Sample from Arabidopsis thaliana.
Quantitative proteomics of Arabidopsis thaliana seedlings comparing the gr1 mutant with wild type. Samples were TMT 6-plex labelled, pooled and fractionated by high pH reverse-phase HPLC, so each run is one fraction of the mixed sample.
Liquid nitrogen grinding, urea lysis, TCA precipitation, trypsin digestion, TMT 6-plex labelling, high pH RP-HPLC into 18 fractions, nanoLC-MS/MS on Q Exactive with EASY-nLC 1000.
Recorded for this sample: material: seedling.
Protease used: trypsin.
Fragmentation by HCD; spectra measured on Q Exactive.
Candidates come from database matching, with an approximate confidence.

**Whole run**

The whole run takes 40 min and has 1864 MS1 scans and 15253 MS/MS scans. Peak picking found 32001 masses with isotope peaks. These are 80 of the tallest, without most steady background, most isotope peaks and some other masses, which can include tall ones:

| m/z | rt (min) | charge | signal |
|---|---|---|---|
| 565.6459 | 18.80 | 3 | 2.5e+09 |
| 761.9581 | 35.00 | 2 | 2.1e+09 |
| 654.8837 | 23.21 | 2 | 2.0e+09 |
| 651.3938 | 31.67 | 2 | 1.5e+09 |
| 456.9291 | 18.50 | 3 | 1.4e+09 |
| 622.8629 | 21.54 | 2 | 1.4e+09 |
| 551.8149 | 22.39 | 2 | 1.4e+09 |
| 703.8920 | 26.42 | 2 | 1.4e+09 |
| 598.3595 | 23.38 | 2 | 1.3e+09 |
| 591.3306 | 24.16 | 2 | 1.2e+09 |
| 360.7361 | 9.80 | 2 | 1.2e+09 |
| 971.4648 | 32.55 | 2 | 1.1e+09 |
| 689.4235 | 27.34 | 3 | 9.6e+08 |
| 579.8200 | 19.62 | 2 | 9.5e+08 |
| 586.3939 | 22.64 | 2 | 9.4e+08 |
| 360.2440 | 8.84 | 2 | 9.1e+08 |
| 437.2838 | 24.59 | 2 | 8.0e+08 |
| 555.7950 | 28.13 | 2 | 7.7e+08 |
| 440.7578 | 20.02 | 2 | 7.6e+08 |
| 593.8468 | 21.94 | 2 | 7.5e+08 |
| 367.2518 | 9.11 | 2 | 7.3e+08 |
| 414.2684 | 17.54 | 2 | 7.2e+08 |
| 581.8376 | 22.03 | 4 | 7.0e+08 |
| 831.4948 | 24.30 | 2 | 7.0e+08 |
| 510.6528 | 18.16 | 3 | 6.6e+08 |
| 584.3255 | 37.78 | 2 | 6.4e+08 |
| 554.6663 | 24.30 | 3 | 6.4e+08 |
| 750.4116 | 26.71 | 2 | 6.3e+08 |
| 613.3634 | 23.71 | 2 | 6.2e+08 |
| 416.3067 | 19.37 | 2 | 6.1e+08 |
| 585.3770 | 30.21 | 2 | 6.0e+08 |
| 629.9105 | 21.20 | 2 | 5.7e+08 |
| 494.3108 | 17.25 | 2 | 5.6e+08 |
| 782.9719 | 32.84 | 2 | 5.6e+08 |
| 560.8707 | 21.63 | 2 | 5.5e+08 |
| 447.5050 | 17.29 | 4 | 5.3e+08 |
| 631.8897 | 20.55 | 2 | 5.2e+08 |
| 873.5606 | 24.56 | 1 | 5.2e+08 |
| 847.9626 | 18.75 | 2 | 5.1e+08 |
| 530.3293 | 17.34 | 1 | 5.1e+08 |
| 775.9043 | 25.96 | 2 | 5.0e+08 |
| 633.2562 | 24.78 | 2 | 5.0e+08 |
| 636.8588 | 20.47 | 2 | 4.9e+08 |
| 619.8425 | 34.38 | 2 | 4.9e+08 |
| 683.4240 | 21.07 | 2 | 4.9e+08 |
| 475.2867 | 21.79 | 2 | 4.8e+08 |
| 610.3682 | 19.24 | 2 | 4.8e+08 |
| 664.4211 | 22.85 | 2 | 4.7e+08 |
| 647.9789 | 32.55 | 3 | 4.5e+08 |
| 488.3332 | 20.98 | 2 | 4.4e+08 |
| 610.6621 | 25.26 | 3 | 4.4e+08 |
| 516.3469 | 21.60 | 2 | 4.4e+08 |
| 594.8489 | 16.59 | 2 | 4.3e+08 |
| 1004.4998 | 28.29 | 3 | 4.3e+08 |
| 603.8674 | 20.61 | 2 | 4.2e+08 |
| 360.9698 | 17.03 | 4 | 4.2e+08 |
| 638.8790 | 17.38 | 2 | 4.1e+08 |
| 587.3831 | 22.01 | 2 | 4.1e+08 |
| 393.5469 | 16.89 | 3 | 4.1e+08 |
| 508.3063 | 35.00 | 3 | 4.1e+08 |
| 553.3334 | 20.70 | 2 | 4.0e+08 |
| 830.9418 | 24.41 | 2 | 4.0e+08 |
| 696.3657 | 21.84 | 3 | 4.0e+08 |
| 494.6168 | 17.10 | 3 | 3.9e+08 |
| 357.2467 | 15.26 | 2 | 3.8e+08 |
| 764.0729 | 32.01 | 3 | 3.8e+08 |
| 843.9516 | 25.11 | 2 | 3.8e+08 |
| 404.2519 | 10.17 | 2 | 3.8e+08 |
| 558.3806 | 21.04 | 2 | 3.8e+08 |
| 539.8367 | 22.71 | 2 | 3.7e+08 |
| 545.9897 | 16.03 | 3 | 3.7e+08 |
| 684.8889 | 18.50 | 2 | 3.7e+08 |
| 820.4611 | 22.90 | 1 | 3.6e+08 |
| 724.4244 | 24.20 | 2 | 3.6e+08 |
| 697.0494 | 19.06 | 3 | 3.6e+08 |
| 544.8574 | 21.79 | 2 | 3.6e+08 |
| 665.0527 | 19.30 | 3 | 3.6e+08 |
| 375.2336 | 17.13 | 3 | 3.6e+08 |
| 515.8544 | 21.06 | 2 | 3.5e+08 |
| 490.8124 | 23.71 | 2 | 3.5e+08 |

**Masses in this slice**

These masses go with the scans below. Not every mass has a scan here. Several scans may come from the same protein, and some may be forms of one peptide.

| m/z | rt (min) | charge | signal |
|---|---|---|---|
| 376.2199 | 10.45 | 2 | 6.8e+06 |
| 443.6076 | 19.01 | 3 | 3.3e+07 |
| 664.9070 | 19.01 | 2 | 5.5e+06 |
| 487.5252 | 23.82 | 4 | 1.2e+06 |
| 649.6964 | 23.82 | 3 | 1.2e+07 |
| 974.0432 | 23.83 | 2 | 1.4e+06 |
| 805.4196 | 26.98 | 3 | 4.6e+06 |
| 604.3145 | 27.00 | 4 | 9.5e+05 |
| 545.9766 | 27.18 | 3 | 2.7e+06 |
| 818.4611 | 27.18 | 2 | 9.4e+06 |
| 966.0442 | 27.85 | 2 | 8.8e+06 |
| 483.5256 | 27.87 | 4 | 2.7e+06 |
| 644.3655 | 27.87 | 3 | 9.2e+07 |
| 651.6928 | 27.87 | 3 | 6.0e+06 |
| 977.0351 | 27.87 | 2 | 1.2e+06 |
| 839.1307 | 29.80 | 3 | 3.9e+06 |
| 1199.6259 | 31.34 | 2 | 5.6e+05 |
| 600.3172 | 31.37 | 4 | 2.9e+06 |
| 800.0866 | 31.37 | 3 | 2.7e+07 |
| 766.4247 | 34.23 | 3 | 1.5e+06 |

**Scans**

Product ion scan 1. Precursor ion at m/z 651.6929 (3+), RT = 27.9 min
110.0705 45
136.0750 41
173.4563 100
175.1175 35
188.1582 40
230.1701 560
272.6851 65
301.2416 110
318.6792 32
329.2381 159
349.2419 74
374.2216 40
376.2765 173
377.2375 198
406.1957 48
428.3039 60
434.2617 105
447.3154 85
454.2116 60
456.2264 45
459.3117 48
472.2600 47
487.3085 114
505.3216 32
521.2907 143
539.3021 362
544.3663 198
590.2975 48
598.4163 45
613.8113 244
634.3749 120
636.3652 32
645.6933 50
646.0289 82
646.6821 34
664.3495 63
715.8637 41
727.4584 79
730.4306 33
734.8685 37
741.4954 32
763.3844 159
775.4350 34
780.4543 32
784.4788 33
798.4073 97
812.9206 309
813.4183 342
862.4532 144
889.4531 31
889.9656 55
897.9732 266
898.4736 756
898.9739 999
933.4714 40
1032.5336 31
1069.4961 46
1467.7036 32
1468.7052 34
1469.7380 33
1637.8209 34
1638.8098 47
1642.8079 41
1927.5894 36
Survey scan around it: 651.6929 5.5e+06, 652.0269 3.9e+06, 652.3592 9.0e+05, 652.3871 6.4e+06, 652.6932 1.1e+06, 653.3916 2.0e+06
Labelled peaks: 376.2765 (y1+ +K[TMT6plex]), 933.4714 (y5+), 1032.5336 (y6+ +V), 613.8113 (y8++ +GH), 734.8685 (y10++ +LE), 763.3844 (y11++ +G), 812.9206 (y12++ +V), 329.2381 (b1+ +[TMT6plex]-V), 428.3039 (b2+ +V), 598.4163 (b4+ +GL), 727.4584 (b5+ +E), 784.4788 (b6+ +G), 715.8637 (b11++), 634.3749 (y3-NH3+), 301.2416 (a1+), 645.6933 (prec-H2O+++), 646.0289 (prec-NH3+++), 110.0705 (imm H), 230.1701 (cleaved tag), 813.4183 (y12++ iso1)
Rank 1: [TMT6plex]-VVGLEGHVMEQFK[TMT6plex] plus a sodium ion in place of a proton (+21.982 Da), site not determined
Posterior probability: 90%
Source protein: hypothetical protein (AT9943_LOCUS12109, A0A7G2EQP0)

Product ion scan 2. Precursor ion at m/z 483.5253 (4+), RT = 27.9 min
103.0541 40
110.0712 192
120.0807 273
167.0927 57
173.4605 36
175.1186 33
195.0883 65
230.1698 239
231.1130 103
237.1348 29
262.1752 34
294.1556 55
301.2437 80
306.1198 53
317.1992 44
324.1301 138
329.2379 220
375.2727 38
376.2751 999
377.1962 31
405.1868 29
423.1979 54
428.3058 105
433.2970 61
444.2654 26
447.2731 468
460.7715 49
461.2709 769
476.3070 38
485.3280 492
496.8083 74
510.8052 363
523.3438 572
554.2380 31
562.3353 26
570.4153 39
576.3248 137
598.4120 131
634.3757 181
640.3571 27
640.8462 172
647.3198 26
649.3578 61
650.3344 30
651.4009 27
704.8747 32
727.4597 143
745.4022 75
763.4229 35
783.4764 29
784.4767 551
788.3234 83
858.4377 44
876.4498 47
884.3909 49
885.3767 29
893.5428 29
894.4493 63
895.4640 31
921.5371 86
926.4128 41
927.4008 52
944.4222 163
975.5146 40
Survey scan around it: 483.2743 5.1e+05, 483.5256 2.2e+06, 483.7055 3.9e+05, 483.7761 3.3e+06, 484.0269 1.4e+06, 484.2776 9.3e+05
Relative to scan 1, the neutral mass is about 21.98 Da lighter. Recurring here: scan 1's b1+, b2+, b4+, b5+, b6+ and y1+. Shifted by that mass, divided by the ion's charge: scan 1's b11++ to 704.8747.
Labelled peaks: 376.2751 (y1+ +K[TMT6plex]), 523.3438 (y2+ +F), 262.1752 (y2++), 651.4009 (y3+ +Q), 329.2379 (b1+ +[TMT6plex]-V), 428.3058 (b2+ +V), 485.3280 (b3+ +G), 598.4120 (b4+ +L), 727.4597 (b5+ +E), 784.4767 (b6+ +G), 921.5371 (b7+ +H), 461.2709 (b7++), 510.8052 (b8++ +V), 576.3248 (b9++ +M), 640.8462 (b10++ +E), 704.8747 (b11++ +Q), 634.3757 (y3-NH3+), 763.4229 (y4-NH3+), 301.2437 (a1+), 570.4153 (a4+), 893.5428 (a7+), 167.0927 (GH-CO internal), 195.0883 (GH internal), 237.1348 (HV internal), 294.1556 (GHV internal), 306.1198 (EGH-H2O internal), 324.1301 (EGH internal), 423.1979 (EGHV internal), 110.0712 (imm H), 120.0807 (imm F), 230.1698 (cleaved tag)
Rank 1: [TMT6plex]-VVGLEGHVMEQFK[TMT6plex]
Posterior probability: 99%
Source protein: hypothetical protein (AT9943_LOCUS12109, A0A7G2EQP0)

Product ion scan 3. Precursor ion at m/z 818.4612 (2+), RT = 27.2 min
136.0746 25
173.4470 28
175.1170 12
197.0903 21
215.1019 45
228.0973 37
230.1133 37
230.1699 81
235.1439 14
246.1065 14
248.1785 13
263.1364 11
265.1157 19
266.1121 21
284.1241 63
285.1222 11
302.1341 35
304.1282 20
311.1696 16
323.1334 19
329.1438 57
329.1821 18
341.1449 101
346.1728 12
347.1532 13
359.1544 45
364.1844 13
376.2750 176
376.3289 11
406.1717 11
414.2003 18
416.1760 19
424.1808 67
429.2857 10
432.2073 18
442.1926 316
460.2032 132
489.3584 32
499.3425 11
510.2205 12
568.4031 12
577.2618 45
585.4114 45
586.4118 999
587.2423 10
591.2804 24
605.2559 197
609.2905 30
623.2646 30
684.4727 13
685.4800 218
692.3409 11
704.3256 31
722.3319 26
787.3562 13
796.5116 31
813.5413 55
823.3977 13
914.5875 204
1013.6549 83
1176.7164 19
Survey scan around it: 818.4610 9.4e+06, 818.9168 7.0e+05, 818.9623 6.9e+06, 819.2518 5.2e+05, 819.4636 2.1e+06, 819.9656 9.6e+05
Labelled peaks: 376.2750 (y1+ +K[TMT6plex]), 489.3584 (y2+ +L), 586.4118 (y3+ +P), 685.4800 (y4+ +V), 813.5413 (y5+ +Q), 914.5875 (y6+ +T), 1013.6549 (y7+ +V), 1176.7164 (y8+ +Y), 215.1019 (b2+ +[Acetyl]-AT), 302.1341 (b3+ +S), 359.1544 (b4+ +G), 460.2032 (b5+ +T), 623.2646 (b6+ +Y), 722.3319 (b7+ +V), 568.4031 (y3-H2O+), 796.5116 (y5-NH3+), 197.0903 (b2-H2O+), 284.1241 (b3-H2O+), 341.1449 (b4-H2O+), 442.1926 (b5-H2O+), 605.2559 (b6-H2O+), 704.3256 (b7-H2O+), 432.2073 (a5+), 228.0973 (TSG-H2O internal), 230.1133 (TQ internal), 235.1439 (YV-CO internal), 246.1065 (TSG internal), 263.1364 (YV internal), 265.1157 (TY internal), 311.1696 (VTQ-H2O internal), 329.1821 (VTQ internal), 346.1728 (TYV-H2O internal), 347.1532 (TSGT internal), 364.1844 (TYV internal), 136.0746 (imm Y), 230.1699 (cleaved tag)
Rank 1: [Acetyl]-ATSGTYVTQVPLK[TMT6plex]
Posterior probability: 99%
Source protein: hypothetical protein (AT9943_LOCUS12109, A0A7G2EQP0)

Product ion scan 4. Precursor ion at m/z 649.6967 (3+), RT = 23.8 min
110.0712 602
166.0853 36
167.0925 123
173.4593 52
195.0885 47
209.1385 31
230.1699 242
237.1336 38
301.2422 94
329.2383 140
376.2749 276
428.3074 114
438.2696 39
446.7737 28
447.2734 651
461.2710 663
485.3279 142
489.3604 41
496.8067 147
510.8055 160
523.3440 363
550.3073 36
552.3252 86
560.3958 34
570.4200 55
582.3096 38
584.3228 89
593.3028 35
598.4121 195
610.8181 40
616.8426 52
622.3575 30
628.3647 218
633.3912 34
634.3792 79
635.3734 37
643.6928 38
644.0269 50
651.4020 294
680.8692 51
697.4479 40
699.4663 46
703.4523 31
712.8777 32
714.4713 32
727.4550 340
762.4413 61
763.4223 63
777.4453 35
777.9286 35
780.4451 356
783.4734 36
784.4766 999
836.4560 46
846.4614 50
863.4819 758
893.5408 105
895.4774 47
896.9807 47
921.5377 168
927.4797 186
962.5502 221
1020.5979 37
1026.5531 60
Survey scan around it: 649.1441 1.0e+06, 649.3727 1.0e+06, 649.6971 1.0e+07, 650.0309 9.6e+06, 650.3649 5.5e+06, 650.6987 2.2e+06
Compared with scan 2, the neutral mass is about 16.00 Da heavier. Recurring here: scan 2's b5+, b6+, b7+, b7++, b8++, y1+, y2+ and y3+. Moved by the same mass, divided by the ion's charge: scan 2's b9++ to 584.3228, b11++ to 712.8777.
Labelled peaks: 376.2749 (y1+ +K[TMT6plex]), 523.3440 (y2+ +F), 651.4020 (y3+ +Q), 780.4451 (y4+ +E), 927.4797 (y5+ +M[Oxidation]), 1026.5531 (y6+ +V), 582.3096 (y7++ +H), 610.8181 (y8++ +G), 329.2383 (b1+ +[TMT6plex]-V), 428.3074 (b2+ +V), 485.3279 (b3+ +G), 598.4121 (b4+ +L), 727.4550 (b5+ +E), 784.4766 (b6+ +G), 921.5377 (b7+ +H), 461.2710 (b7++), 1020.5979 (b8+ +V), 510.8055 (b8++), 584.3228 (b9++ +M[Oxidation]), 712.8777 (b11++ +EQ), 633.3912 (y3-H2O+), 634.3792 (y3-NH3+), 762.4413 (y4-H2O+), 763.4223 (y4-NH3+), 863.4819 (y5-CH4SO+), 962.5502 (y6-CH4SO+), 550.3073 (y7-CH4SO++), 301.2422 (a1+), 570.4200 (a4+), 893.5408 (a7+), 628.3647 (prec-CH4SO+++), 643.6928 (prec-H2O+++), 644.0269 (prec-NH3+++), 167.0925 (GH-CO internal), 195.0885 (GH internal), 209.1385 (HV-CO internal), 237.1336 (HV internal), 110.0712 (imm H), 230.1699 (cleaved tag)
Rank 1: [TMT6plex]-VVGLEGHVM[Oxidation]EQFK[TMT6plex]
Posterior probability: 99%
Source protein: hypothetical protein (AT9943_LOCUS12109, A0A7G2EQP0)

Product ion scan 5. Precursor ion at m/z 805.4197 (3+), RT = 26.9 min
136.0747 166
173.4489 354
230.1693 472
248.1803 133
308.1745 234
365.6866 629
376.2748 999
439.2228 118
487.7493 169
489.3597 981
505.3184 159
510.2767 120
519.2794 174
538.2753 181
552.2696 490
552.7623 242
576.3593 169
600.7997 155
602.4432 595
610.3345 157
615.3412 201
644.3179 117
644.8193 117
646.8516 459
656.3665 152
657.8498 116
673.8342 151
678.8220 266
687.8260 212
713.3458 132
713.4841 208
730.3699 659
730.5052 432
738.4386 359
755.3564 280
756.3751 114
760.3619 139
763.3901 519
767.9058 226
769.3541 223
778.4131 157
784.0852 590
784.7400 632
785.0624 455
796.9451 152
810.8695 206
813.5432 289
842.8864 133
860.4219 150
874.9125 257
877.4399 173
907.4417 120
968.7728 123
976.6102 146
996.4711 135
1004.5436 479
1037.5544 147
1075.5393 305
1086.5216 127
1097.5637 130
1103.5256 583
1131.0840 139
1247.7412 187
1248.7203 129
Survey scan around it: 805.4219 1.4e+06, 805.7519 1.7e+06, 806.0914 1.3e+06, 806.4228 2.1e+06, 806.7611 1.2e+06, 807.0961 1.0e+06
Labelled peaks: 376.2748 (y1+ +K[TMT6plex]), 489.3597 (y2+ +L), 602.4432 (y3+ +L), 730.5052 (y4+ +Q), 656.3665 (y9++), 615.3412 (b3+ +[TMT6plex]-RND), 308.1745 (b3++), 730.3699 (b4+ +D), 365.6866 (b4++), 877.4399 (b5+ +F), 439.2228 (b5++), 487.7493 (b6++ +P), 1103.5256 (b7+ +E), 552.2696 (b7++), 600.7997 (b8++ +P), 644.3179 (b9++ +S), 687.8260 (b10++ +S), 769.3541 (b11++ +Y), 842.8864 (b12++ +M[Oxidation]), 713.4841 (y4-NH3+), 813.5432 (y5-CH4SO+), 976.6102 (y6-CH4SO+), 713.3458 (b4-NH3+), 860.4219 (b5-NH3+), 1086.5216 (b7-NH3+), 678.8220 (b10-H2O++), 760.3619 (b11-H2O++), 1075.5393 (a7+), 784.0852 (prec-CH4SO+++), 136.0747 (imm Y), 230.1693 (cleaved tag), 644.8193 (b9++ iso1)
Rank 1: [TMT6plex]-RNDDFPEPSSYM[Oxidation]QLLK[TMT6plex]
Posterior probability: 99%
Source protein: hypothetical protein (AT9943_LOCUS12109, A0A7G2EQP0)

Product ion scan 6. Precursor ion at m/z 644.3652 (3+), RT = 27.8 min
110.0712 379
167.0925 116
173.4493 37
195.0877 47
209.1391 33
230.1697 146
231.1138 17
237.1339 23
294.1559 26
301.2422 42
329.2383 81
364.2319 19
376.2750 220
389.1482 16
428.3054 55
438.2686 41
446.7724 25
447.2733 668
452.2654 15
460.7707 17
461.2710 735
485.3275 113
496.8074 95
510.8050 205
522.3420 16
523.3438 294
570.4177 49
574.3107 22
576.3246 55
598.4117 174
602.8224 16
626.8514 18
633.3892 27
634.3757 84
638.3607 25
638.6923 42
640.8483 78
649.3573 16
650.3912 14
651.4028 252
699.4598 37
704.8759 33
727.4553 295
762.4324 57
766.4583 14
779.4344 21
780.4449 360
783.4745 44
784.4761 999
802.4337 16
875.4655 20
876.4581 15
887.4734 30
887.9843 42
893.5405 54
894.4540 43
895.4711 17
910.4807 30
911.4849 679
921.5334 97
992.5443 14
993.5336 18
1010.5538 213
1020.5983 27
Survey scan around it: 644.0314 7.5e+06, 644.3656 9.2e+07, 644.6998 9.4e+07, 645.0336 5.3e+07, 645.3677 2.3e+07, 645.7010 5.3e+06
The same neutral mass as scan 2, in a different charge state and at about the same time. The peaks in common include scan 2's b7++, b8++, b9++, b10++, b11++, y1+, y2+ and y3+.
Labelled peaks: 376.2750 (y1+ +K[TMT6plex]), 523.3438 (y2+ +F), 651.4028 (y3+ +Q), 780.4449 (y4+ +E), 911.4849 (y5+ +M), 1010.5538 (y6+ +V), 574.3107 (y7++ +H), 602.8224 (y8++ +G), 329.2383 (b1+ +[TMT6plex]-V), 428.3054 (b2+ +V), 485.3275 (b3+ +G), 598.4117 (b4+ +L), 727.4553 (b5+ +E), 784.4761 (b6+ +G), 921.5334 (b7+ +H), 461.2710 (b7++), 1020.5983 (b8+ +V), 510.8050 (b8++), 576.3246 (b9++ +M), 640.8483 (b10++ +E), 704.8759 (b11++ +Q), 633.3892 (y3-H2O+), 634.3757 (y3-NH3+), 762.4324 (y4-H2O+), 894.4540 (y5-NH3+), 992.5443 (y6-H2O+), 993.5336 (y6-NH3+), 766.4583 (b6-H2O+), 452.2654 (b7-H2O++), 301.2422 (a1+), 570.4177 (a4+), 699.4598 (a5+), 893.5405 (a7+), 638.3607 (prec-H2O+++), 638.6923 (prec-NH3+++), 167.0925 (GH-CO internal), 195.0877 (GH internal), 209.1391 (HV-CO internal), 231.1138 (VM internal), 237.1339 (HV internal), 294.1559 (GHV internal), 389.1482 (MEQ internal), 110.0712 (imm H), 230.1697 (cleaved tag)
Rank 1: [TMT6plex]-VVGLEGHVMEQFK[TMT6plex]
Posterior probability: 99%
Source protein: hypothetical protein (AT9943_LOCUS12109, A0A7G2EQP0)

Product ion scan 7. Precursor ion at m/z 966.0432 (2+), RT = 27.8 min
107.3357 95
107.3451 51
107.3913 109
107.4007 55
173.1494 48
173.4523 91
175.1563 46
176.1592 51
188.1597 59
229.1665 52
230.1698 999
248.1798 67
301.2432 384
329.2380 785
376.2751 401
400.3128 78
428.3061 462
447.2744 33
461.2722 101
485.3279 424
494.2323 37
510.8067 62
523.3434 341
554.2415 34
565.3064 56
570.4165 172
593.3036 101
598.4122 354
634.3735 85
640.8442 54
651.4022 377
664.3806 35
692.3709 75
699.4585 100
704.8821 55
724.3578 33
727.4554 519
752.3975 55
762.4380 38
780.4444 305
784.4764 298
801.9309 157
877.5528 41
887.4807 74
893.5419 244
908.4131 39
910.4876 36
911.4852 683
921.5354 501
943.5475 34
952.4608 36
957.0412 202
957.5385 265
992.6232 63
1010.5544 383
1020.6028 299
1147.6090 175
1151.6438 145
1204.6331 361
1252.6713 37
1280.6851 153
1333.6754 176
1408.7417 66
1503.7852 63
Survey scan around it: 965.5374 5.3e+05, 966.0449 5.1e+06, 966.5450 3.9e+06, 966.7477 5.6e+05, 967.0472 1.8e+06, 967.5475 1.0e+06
The same neutral mass as scan 2, at another charge and at about the same time. Recurring here: scan 2's b7+, b7++, b8++, b10++, b11++, y1+, y2+ and y3+.
Labelled peaks: 376.2751 (y1+ +K[TMT6plex]), 523.3434 (y2+ +F), 651.4022 (y3+ +Q), 780.4444 (y4+ +E), 911.4852 (y5+ +M), 1010.5544 (y6+ +V), 1147.6090 (y7+ +H), 1204.6331 (y8+ +G), 1333.6754 (y9+ +E), 1503.7852 (y11+ +GL), 752.3975 (y11++), 801.9309 (y12++ +V), 329.2380 (b1+ +[TMT6plex]-V), 428.3061 (b2+ +V), 485.3279 (b3+ +G), 598.4122 (b4+ +L), 727.4554 (b5+ +E), 784.4764 (b6+ +G), 921.5354 (b7+ +H), 461.2722 (b7++), 1020.6028 (b8+ +V), 510.8067 (b8++), 1151.6438 (b9+ +M), 1280.6851 (b10+ +E), 640.8442 (b10++), 1408.7417 (b11+ +Q), 704.8821 (b11++), 634.3735 (y3-NH3+), 762.4380 (y4-H2O+), 565.3064 (y7-H2O++), 301.2432 (a1+), 400.3128 (a2+), 570.4165 (a4+), 699.4585 (a5+), 893.5419 (a7+), 957.0412 (prec-H2O++), 957.5385 (prec-NH3++), 230.1698 (cleaved tag)
Rank 1: [TMT6plex]-VVGLEGHVMEQFK[TMT6plex]
Posterior probability: 99%
Source protein: hypothetical protein (AT9943_LOCUS12109, A0A7G2EQP0)

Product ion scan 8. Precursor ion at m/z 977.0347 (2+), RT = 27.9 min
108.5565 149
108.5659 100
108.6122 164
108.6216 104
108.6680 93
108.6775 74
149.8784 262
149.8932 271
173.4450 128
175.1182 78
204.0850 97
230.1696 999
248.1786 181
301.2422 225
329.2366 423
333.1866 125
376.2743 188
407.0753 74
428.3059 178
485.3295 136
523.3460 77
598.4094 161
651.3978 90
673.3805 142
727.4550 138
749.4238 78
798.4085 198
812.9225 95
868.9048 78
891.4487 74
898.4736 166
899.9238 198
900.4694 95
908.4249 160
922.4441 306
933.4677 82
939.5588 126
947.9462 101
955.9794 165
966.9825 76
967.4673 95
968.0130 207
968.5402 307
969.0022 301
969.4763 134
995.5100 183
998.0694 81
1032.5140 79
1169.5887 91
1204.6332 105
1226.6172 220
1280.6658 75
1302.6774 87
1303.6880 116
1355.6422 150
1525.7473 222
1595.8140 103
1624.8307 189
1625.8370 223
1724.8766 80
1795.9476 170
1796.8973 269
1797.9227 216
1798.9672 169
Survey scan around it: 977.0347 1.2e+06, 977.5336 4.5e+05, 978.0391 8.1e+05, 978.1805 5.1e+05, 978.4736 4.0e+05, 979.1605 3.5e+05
Same neutral mass as scan 1, at another charge and at about the same time. Shared peaks include scan 1's b1+, b2+, b4+, b5+, y1+, y5+ and y12++.
Labelled peaks: 376.2743 (y1+ +K[TMT6plex]), 523.3460 (y2+ +F), 651.3978 (y3+ +Q), 933.4677 (y5+ +ME[Cation:Na]), 1169.5887 (y7+ +HV), 1226.6172 (y8+ +G), 1355.6422 (y9+ +E), 1525.7473 (y11+ +GL), 1624.8307 (y12+ +V), 812.9225 (y12++), 329.2366 (b1+ +[TMT6plex]-V), 428.3059 (b2+ +V), 485.3295 (b3+ +G), 598.4094 (b4+ +L), 727.4550 (b5+ +E), 1302.6774 (b10+), 301.2422 (a1+), 968.0130 (prec-H2O++), 968.5402 (prec-NH3++), 230.1696 (cleaved tag), 1303.6880 (b10+ iso1), 1625.8370 (y12+ iso1)
Rank 1: [TMT6plex]-VVGLEGHVMEQFK[TMT6plex] with a sodium ion in place of a proton (+21.982 Da); the site is not settled
Posterior probability: 90%
Source protein: hypothetical protein (AT9943_LOCUS12109, A0A7G2EQP0)

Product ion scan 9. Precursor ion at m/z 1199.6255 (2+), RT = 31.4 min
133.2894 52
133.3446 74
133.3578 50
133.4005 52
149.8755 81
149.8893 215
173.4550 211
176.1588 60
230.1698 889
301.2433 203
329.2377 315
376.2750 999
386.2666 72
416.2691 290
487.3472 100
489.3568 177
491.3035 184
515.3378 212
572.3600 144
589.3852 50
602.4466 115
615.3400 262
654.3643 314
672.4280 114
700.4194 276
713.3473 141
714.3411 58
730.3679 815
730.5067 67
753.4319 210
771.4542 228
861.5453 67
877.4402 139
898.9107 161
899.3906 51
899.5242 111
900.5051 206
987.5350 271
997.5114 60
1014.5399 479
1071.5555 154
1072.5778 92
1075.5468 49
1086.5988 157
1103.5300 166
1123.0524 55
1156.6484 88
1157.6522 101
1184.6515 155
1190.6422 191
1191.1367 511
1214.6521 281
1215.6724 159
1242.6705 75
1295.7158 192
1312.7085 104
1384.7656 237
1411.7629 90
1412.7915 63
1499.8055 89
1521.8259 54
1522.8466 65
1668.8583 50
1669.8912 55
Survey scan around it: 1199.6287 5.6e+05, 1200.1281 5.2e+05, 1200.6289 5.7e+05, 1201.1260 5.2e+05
Relative to scan 5, this peptide measures about 16.00 Da lighter. Recurring here: scan 5's b3+, b4+, b5+, b7+, y1+, y2+, y3+ and y4+.
Labelled peaks: 376.2750 (y1+ +K[TMT6plex]), 489.3568 (y2+ +L), 602.4466 (y3+ +L), 730.5067 (y4+ +Q), 861.5453 (y5+ +M), 1295.7158 (y9+), 1521.8259 (y11+ +PE), 1668.8583 (y12+ +F), 386.2666 (b1+ +[TMT6plex]-R), 615.3400 (b3+ +ND), 730.3679 (b4+ +D), 877.4402 (b5+ +F), 1103.5300 (b7+ +PE), 898.9107 (b13++), 713.3473 (b4-NH3+), 1190.6422 (prec-H2O++), 1191.1367 (prec-NH3++), 230.1698 (cleaved tag)
Rank 1: [TMT6plex]-RNDDFPEPSSYMQLLK[TMT6plex]
Posterior probability: 99%
Source protein: hypothetical protein (AT9943_LOCUS12109, A0A7G2EQP0)
Another precursor seems to contribute: [TMT6plex]-VSVGQAQDGIGAVSFVYDK[TMT6plex]/2 at m/z 1199.65, with 416.2691 (b2+), 491.3035 (y2+), 515.3378 (b3+), 572.3600 (b4+), 654.3643 (y3+), 700.4194 (b5+), 753.4319 (y4+), 771.4542 (b6+), 900.5051 (y5+), 987.5350 (y6+), 1014.5399 (b8+), 1071.5555 (b9+), 1086.5988 (y7+), 1184.6515 (b10+), 1312.7085 (b12+), 1384.7656 (y11+)

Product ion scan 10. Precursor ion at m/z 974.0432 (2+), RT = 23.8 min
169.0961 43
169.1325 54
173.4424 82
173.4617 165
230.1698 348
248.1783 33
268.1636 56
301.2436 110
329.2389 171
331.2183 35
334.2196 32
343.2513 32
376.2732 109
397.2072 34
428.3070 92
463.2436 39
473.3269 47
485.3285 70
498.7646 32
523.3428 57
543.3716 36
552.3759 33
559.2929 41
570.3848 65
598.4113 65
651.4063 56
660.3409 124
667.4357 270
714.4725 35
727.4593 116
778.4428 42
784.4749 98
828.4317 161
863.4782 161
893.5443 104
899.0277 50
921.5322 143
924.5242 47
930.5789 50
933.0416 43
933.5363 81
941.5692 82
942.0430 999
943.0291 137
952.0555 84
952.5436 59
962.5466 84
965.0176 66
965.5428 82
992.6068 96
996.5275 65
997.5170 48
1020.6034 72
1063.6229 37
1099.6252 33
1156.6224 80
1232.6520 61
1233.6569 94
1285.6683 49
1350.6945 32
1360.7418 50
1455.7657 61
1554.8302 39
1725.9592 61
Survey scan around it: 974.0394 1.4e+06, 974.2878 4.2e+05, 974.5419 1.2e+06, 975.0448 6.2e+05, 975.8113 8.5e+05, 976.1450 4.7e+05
The same neutral mass as scan 4, at another charge and at about the same time. Recurring here: that scan's b4+, b5+, b6+, b7+, b8+, y1+, y2+ and y3+.
Labelled peaks: 376.2732 (y1+ +K[TMT6plex]), 523.3428 (y2+ +F), 651.4063 (y3+ +Q), 329.2389 (b1+ +[TMT6plex]-V), 428.3070 (b2+ +V), 485.3285 (b3+ +G), 598.4113 (b4+ +L), 727.4593 (b5+ +E), 784.4749 (b6+ +G), 921.5322 (b7+ +H), 1020.6034 (b8+ +V), 863.4782 (y5-CH4SO+), 962.5466 (y6-CH4SO+), 1285.6683 (y9-CH4SO+), 1360.7418 (b11-CH4SO+), 301.2436 (a1+), 893.5443 (a7+), 992.6068 (a8+), 942.0430 (prec-CH4SO++), 230.1698 (cleaved tag)
Rank 1: [TMT6plex]-VVGLEGHVM[Oxidation]EQFK[TMT6plex]
Posterior probability: 99%
Source protein: hypothetical protein (AT9943_LOCUS12109, A0A7G2EQP0)

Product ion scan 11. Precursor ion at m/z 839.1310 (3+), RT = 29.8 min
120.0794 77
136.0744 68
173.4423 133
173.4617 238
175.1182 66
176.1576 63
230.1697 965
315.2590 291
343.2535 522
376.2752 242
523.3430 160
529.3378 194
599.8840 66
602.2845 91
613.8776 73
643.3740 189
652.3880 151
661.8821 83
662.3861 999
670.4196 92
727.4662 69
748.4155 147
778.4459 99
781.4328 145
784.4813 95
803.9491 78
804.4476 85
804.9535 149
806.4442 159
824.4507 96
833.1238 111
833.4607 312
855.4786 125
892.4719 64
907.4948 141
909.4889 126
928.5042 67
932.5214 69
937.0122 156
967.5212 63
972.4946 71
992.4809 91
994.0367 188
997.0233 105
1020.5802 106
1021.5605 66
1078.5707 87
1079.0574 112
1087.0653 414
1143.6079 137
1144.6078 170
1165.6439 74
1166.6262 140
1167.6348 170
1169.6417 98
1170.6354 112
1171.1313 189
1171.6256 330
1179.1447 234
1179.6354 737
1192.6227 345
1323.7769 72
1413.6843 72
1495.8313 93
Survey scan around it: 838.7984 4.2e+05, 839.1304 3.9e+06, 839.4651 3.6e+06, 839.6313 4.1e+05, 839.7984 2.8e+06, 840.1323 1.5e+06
Labelled peaks: 376.2752 (y1+ +K[TMT6plex]), 523.3430 (y2+ +F), 652.3880 (y3+ +E), 781.4328 (y4+ +E), 909.4889 (y5+ +Q), 1323.7769 (y7+ +GK[TMT6plex]), 662.3861 (y7++), 1495.8313 (y9+ +GD), 748.4155 (y9++), 804.9535 (y10++ +L), 855.4786 (y11++ +T), 937.0122 (y12++ +Y), 994.0367 (y13++ +N), 1087.0653 (y14++ +W), 343.2535 (b1+ +[TMT6plex]-I), 529.3378 (b2+ +W), 643.3740 (b3+ +N), 806.4442 (b4+ +Y), 907.4948 (b5+ +T), 1020.5802 (b6+ +L), 1192.6227 (b8+ +GD), 803.9491 (b10++ +GK[TMT6plex]), 932.5214 (b12++ +QE), 997.0233 (b13++ +E), 892.4719 (y5-NH3+), 928.5042 (y12-NH3++), 1078.5707 (y14-NH3++), 315.2590 (a1+), 778.4459 (a4+), 833.1238 (prec-H2O+++), 833.4607 (prec-NH3+++), 120.0794 (imm F), 136.0744 (imm Y), 230.1697 (cleaved tag), 804.4476 (b10++ iso1)
Rank 1: [TMT6plex]-IWNYTLGDGK[TMT6plex]QEEFK[TMT6plex]
Posterior probability: 99%
Source protein: a variant or close relative of hypothetical protein (AT9943_LOCUS12109, A0A7G2EQP0)

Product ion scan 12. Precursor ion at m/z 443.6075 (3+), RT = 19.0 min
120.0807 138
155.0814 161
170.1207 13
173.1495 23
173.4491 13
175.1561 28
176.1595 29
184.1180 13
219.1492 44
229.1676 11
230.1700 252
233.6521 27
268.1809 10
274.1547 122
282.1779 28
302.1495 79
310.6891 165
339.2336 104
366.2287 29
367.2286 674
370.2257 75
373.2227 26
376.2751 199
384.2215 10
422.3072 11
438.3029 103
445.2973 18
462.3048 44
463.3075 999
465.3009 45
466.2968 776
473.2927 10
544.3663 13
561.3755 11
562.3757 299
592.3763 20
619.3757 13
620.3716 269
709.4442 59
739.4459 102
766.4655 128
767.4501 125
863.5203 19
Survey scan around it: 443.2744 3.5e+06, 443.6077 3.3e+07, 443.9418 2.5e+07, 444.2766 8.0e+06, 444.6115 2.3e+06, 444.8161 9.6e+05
Labelled peaks: 376.2751 (y1+ +K[TMT6plex]), 463.3075 (y2+ +S), 562.3757 (y3+ +V), 709.4442 (y4+ +F), 766.4655 (y5+ +G), 863.5203 (y6+ +P), 367.2286 (b1+ +[TMT6plex]-H), 184.1180 (b1++), 466.2968 (b2+ +V), 233.6521 (b2++), 282.1779 (b3++ +P), 620.3716 (b4+ +G), 310.6891 (b4++), 384.2215 (b5++ +F), 445.2973 (y2-H2O+), 544.3663 (y3-H2O+), 339.2336 (a1+), 438.3029 (a2+), 592.3763 (a4+), 155.0814 (PG internal), 302.1495 (PGF internal), 120.0807 (imm F), 230.1700 (cleaved tag)
Rank 1: [TMT6plex]-HVPGFVSK[TMT6plex]
Posterior probability: 99%
Source protein: Peroxiredoxin-2E, chloroplastic (PRXIIE, Q949U7)

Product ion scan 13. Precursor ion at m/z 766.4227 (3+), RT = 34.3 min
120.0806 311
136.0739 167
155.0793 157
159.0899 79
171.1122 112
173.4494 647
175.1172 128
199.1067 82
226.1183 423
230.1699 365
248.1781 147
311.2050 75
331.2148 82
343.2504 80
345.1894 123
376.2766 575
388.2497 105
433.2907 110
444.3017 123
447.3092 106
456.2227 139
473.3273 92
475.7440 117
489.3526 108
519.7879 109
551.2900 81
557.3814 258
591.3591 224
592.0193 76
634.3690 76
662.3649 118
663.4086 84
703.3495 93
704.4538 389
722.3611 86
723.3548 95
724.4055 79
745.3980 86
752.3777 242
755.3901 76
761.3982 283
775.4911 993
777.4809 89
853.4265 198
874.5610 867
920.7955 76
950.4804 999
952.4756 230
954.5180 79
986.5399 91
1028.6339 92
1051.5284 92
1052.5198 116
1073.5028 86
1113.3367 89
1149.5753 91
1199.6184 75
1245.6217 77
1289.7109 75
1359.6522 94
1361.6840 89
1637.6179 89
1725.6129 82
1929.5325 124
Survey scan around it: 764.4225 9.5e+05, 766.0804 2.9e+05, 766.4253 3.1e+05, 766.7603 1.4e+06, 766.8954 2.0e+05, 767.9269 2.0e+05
Labelled peaks: 376.2766 (y1+ +K[TMT6plex]), 752.3777 (y4+ +C[Carbamidomethyl]SQ[Deamidated]), 853.4265 (y5+ +T), 950.4804 (y6+ +P), 475.7440 (y6++), 1051.5284 (y7+ +T), 331.2148 (b1+ +[TMT6plex]-T), 444.3017 (b2+ +I), 557.3814 (b3+ +L), 704.4538 (b4+ +F), 775.4911 (b5+ +A), 874.5610 (b6+ +V), 1028.6339 (b8+ +PG), 703.3495 (y11-H2O++), 171.1122 (AV internal), 199.1067 (TP internal), 226.1183 (PGA internal), 120.0806 (imm F), 230.1699 (cleaved tag)
Rank 1: [TMT6plex]-TILFAVPGAFTPTC[Carbamidomethyl]SQ[Deamidated]K[TMT6plex]
Posterior probability: 98%
Source protein: Peroxiredoxin-2E, chloroplastic (PRXIIE, Q949U7)

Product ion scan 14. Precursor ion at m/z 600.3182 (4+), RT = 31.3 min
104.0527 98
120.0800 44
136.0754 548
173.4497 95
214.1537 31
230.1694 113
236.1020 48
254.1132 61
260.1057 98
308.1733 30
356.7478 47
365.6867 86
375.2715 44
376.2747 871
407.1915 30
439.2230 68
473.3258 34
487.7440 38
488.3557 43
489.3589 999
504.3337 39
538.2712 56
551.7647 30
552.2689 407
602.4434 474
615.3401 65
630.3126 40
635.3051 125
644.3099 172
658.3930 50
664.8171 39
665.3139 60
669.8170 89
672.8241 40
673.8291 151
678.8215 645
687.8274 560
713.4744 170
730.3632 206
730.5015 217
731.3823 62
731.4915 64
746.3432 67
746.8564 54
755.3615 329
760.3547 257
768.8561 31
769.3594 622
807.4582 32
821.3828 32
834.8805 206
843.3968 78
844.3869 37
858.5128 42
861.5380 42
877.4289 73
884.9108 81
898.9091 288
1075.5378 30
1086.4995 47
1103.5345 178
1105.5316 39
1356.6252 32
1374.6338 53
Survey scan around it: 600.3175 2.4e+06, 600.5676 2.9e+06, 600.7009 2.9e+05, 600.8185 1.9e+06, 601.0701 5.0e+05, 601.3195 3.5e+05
The same neutral mass as scan 9, in a different charge state and at about the same time. The peaks in common include scan 9's b5+, b7+, b13++, y1+, y2+, y3+, y4+ and y5+.
Labelled peaks: 376.2747 (y1+ +K[TMT6plex]), 489.3589 (y2+ +L), 602.4434 (y3+ +L), 730.5015 (y4+ +Q), 861.5380 (y5+ +M), 615.3401 (b3+ +[TMT6plex]-RND), 308.1733 (b3++), 730.3632 (b4+ +D), 365.6867 (b4++), 877.4289 (b5+ +F), 439.2230 (b5++), 487.7440 (b6++ +P), 1103.5345 (b7+ +E), 552.2689 (b7++), 644.3099 (b9++ +PS), 1374.6338 (b10+ +S), 687.8274 (b10++), 769.3594 (b11++ +Y), 834.8805 (b12++ +M), 898.9091 (b13++ +Q), 713.4744 (y4-NH3+), 1086.4995 (b7-NH3+), 635.3051 (b9-H2O++), 1356.6252 (b10-H2O+), 678.8215 (b10-H2O++), 760.3547 (b11-H2O++), 1075.5378 (a7+), 260.1057 (MQ internal), 104.0527 (imm M), 120.0800 (imm F), 136.0754 (imm Y), 230.1694 (cleaved tag)
Rank 1: [TMT6plex]-RNDDFPEPSSYMQLLK[TMT6plex]
Posterior probability: 99%
Source protein: hypothetical protein (AT9943_LOCUS12109, A0A7G2EQP0)

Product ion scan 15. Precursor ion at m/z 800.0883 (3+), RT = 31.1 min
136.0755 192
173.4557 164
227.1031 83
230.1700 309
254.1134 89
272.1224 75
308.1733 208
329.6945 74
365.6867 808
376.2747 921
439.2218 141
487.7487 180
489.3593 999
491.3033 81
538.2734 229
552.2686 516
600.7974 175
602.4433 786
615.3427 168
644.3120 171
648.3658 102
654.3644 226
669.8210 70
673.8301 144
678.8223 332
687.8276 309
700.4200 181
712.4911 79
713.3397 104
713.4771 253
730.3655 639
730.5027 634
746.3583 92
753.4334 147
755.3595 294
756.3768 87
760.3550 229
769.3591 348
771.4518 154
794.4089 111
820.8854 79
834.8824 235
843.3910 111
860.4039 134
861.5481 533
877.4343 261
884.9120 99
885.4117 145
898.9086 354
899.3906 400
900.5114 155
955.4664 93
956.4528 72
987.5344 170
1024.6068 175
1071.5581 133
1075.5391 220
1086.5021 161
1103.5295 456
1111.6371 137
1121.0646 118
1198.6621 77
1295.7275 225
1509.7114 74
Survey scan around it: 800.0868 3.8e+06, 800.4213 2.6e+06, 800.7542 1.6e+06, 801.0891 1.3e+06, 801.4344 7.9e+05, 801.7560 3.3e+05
Same neutral mass as scan 14, at another charge and at about the same time. Recurring here: scan 14's b11++, b12++, b13++, y1+, y2+, y3+, y4+ and y5+.
Labelled peaks: 376.2747 (y1+ +K[TMT6plex]), 489.3593 (y2+ +L), 602.4433 (y3+ +L), 730.5027 (y4+ +Q), 861.5481 (y5+ +M), 1024.6068 (y6+ +Y), 1111.6371 (y7+ +S), 1198.6621 (y8+ +S), 1295.7275 (y9+ +P), 648.3658 (y9++), 615.3427 (b3+ +[TMT6plex]-RND), 308.1733 (b3++), 730.3655 (b4+ +D), 365.6867 (b4++), 877.4343 (b5+ +F), 439.2218 (b5++), 487.7487 (b6++ +P), 1103.5295 (b7+ +E), 552.2686 (b7++), 600.7974 (b8++ +P), 644.3120 (b9++ +S), 687.8276 (b10++ +S), 769.3591 (b11++ +Y), 834.8824 (b12++ +M), 898.9086 (b13++ +Q), 712.4911 (y4-H2O+), 713.4771 (y4-NH3+), 713.3397 (b4-NH3+), 860.4039 (b5-NH3+), 1086.5021 (b7-NH3+), 678.8223 (b10-H2O++), 760.3550 (b11-H2O++), 1075.5391 (a7+), 794.4089 (prec-NH3+++), 227.1031 (PE internal), 254.1134 (PSS-H2O internal), 272.1224 (PSS internal), 136.0755 (imm Y), 230.1700 (cleaved tag)
Rank 1: [TMT6plex]-RNDDFPEPSSYMQLLK[TMT6plex]
Posterior probability: 99%
Source protein: hypothetical protein (AT9943_LOCUS12109, A0A7G2EQP0)
Another precursor seems to contribute: [TMT6plex]-VSVGQAQDGIGAVSFVYDK[TMT6plex]/3 at m/z 800.11, with 491.3033 (y2+), 654.3644 (y3+), 700.4200 (b5+), 753.4334 (y4+), 771.4518 (b6+), 987.5344 (y6+), 1071.5581 (b9+)

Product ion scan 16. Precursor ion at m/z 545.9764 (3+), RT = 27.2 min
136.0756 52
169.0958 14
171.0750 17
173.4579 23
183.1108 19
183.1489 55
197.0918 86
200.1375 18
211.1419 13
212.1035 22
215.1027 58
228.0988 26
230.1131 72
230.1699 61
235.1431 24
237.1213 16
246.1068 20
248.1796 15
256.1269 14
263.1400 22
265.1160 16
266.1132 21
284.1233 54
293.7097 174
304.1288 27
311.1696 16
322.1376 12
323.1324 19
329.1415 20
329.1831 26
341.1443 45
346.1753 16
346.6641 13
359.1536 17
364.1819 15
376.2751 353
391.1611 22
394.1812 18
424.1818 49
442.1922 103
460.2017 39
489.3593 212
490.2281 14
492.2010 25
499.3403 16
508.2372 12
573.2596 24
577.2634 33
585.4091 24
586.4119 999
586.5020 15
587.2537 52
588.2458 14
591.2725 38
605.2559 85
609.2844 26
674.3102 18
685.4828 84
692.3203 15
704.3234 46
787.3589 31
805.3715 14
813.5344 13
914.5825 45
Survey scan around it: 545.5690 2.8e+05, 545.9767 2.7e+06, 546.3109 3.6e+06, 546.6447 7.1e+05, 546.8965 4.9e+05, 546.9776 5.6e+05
Same neutral mass as scan 3, in a different charge state and at about the same time. Shared peaks include scan 3's b4+, b5+, y1+, y2+, y3+, y4+, y5+ and y6+.
Labelled peaks: 376.2751 (y1+ +K[TMT6plex]), 489.3593 (y2+ +L), 586.4119 (y3+ +P), 293.7097 (y3++), 685.4828 (y4+ +V), 813.5344 (y5+ +Q), 914.5825 (y6+ +T), 215.1027 (b2+ +[Acetyl]-AT), 359.1536 (b4+ +SG), 460.2017 (b5+ +T), 197.0918 (b2-H2O+), 284.1233 (b3-H2O+), 341.1443 (b4-H2O+), 442.1922 (b5-H2O+), 605.2559 (b6-H2O+), 704.3234 (b7-H2O+), 805.3715 (b8-H2O+), 183.1489 (PL-CO internal), 211.1419 (PL internal), 212.1035 (TQ-H2O internal), 228.0988 (TSG-H2O internal), 230.1131 (TQ internal), 235.1431 (YV-CO internal), 237.1213 (TY-CO internal), 246.1068 (TSG internal), 263.1400 (YV internal), 265.1160 (TY internal), 304.1288 (GTY-H2O internal), 311.1696 (VTQ-H2O internal), 322.1376 (GTY internal), 329.1831 (VTQ internal), 136.0756 (imm Y), 230.1699 (cleaved tag)
Rank 1: [Acetyl]-ATSGTYVTQVPLK[TMT6plex]
Posterior probability: 99%
Source protein: hypothetical protein (AT9943_LOCUS12109, A0A7G2EQP0)

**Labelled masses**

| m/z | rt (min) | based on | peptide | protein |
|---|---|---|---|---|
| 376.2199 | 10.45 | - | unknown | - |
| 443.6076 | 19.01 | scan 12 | [TMT6plex]-HVPGFVSK[TMT6plex] | PRXIIE |
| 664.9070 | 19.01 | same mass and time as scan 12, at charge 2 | [TMT6plex]-HVPGFVSK[TMT6plex] | PRXIIE |
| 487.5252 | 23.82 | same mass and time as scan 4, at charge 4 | [TMT6plex]-VVGLEGHVM[Oxidation]EQFK[TMT6plex] | hypothetical protein (A0A7G2EQP0) |
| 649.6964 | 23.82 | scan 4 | [TMT6plex]-VVGLEGHVM[Oxidation]EQFK[TMT6plex] | hypothetical protein (A0A7G2EQP0) |
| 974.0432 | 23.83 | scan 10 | [TMT6plex]-VVGLEGHVM[Oxidation]EQFK[TMT6plex] | hypothetical protein (A0A7G2EQP0) |
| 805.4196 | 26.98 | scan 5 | [TMT6plex]-RNDDFPEPSSYM[Oxidation]QLLK[TMT6plex] | hypothetical protein (A0A7G2EQP0) |
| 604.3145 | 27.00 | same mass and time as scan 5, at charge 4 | [TMT6plex]-RNDDFPEPSSYM[Oxidation]QLLK[TMT6plex] | hypothetical protein (A0A7G2EQP0) |
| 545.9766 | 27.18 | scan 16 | [Acetyl]-ATSGTYVTQVPLK[TMT6plex] | hypothetical protein (A0A7G2EQP0) |
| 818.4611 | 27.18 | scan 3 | [Acetyl]-ATSGTYVTQVPLK[TMT6plex] | hypothetical protein (A0A7G2EQP0) |
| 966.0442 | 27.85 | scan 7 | [TMT6plex]-VVGLEGHVMEQFK[TMT6plex] | hypothetical protein (A0A7G2EQP0) |
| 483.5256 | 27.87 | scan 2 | [TMT6plex]-VVGLEGHVMEQFK[TMT6plex] | hypothetical protein (A0A7G2EQP0) |
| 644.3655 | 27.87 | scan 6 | [TMT6plex]-VVGLEGHVMEQFK[TMT6plex] | hypothetical protein (A0A7G2EQP0) |
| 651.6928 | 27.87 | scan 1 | [TMT6plex]-VVGLEGHVMEQFK[TMT6plex] + a sodium ion in place of a proton (+21.982 Da) (site open) | hypothetical protein (A0A7G2EQP0) |
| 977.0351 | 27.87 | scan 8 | [TMT6plex]-VVGLEGHVMEQFK[TMT6plex] with a sodium ion in place of a proton (+21.982 Da) (unlocalised) | hypothetical protein (A0A7G2EQP0) |
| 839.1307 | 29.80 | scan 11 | [TMT6plex]-IWNYTLGDGK[TMT6plex]QEEFK[TMT6plex] | a variant or close relative of hypothetical protein (A0A7G2EQP0) |
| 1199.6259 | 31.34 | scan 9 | [TMT6plex]-RNDDFPEPSSYMQLLK[TMT6plex] | hypothetical protein (A0A7G2EQP0) |
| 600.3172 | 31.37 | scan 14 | [TMT6plex]-RNDDFPEPSSYMQLLK[TMT6plex] | hypothetical protein (A0A7G2EQP0) |
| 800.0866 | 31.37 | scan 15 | [TMT6plex]-RNDDFPEPSSYMQLLK[TMT6plex] | hypothetical protein (A0A7G2EQP0) |
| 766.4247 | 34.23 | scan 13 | [TMT6plex]-TILFAVPGAFTPTC[Carbamidomethyl]SQ[Deamidated]K[TMT6plex] | PRXIIE |

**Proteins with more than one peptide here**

- Scans 1, 2, 3, 4, 5, 6, 7, 8, 9, 10, 11, 14, 15 and 16: 4 peptides of hypothetical protein (AT9943_LOCUS12109, A0A7G2EQP0) or of its close relatives.
- Scans 12 and 13: 2 peptides of Peroxiredoxin-2E, chloroplastic (PRXIIE, Q949U7). These scans cover residues 108-132 of its 234 residues.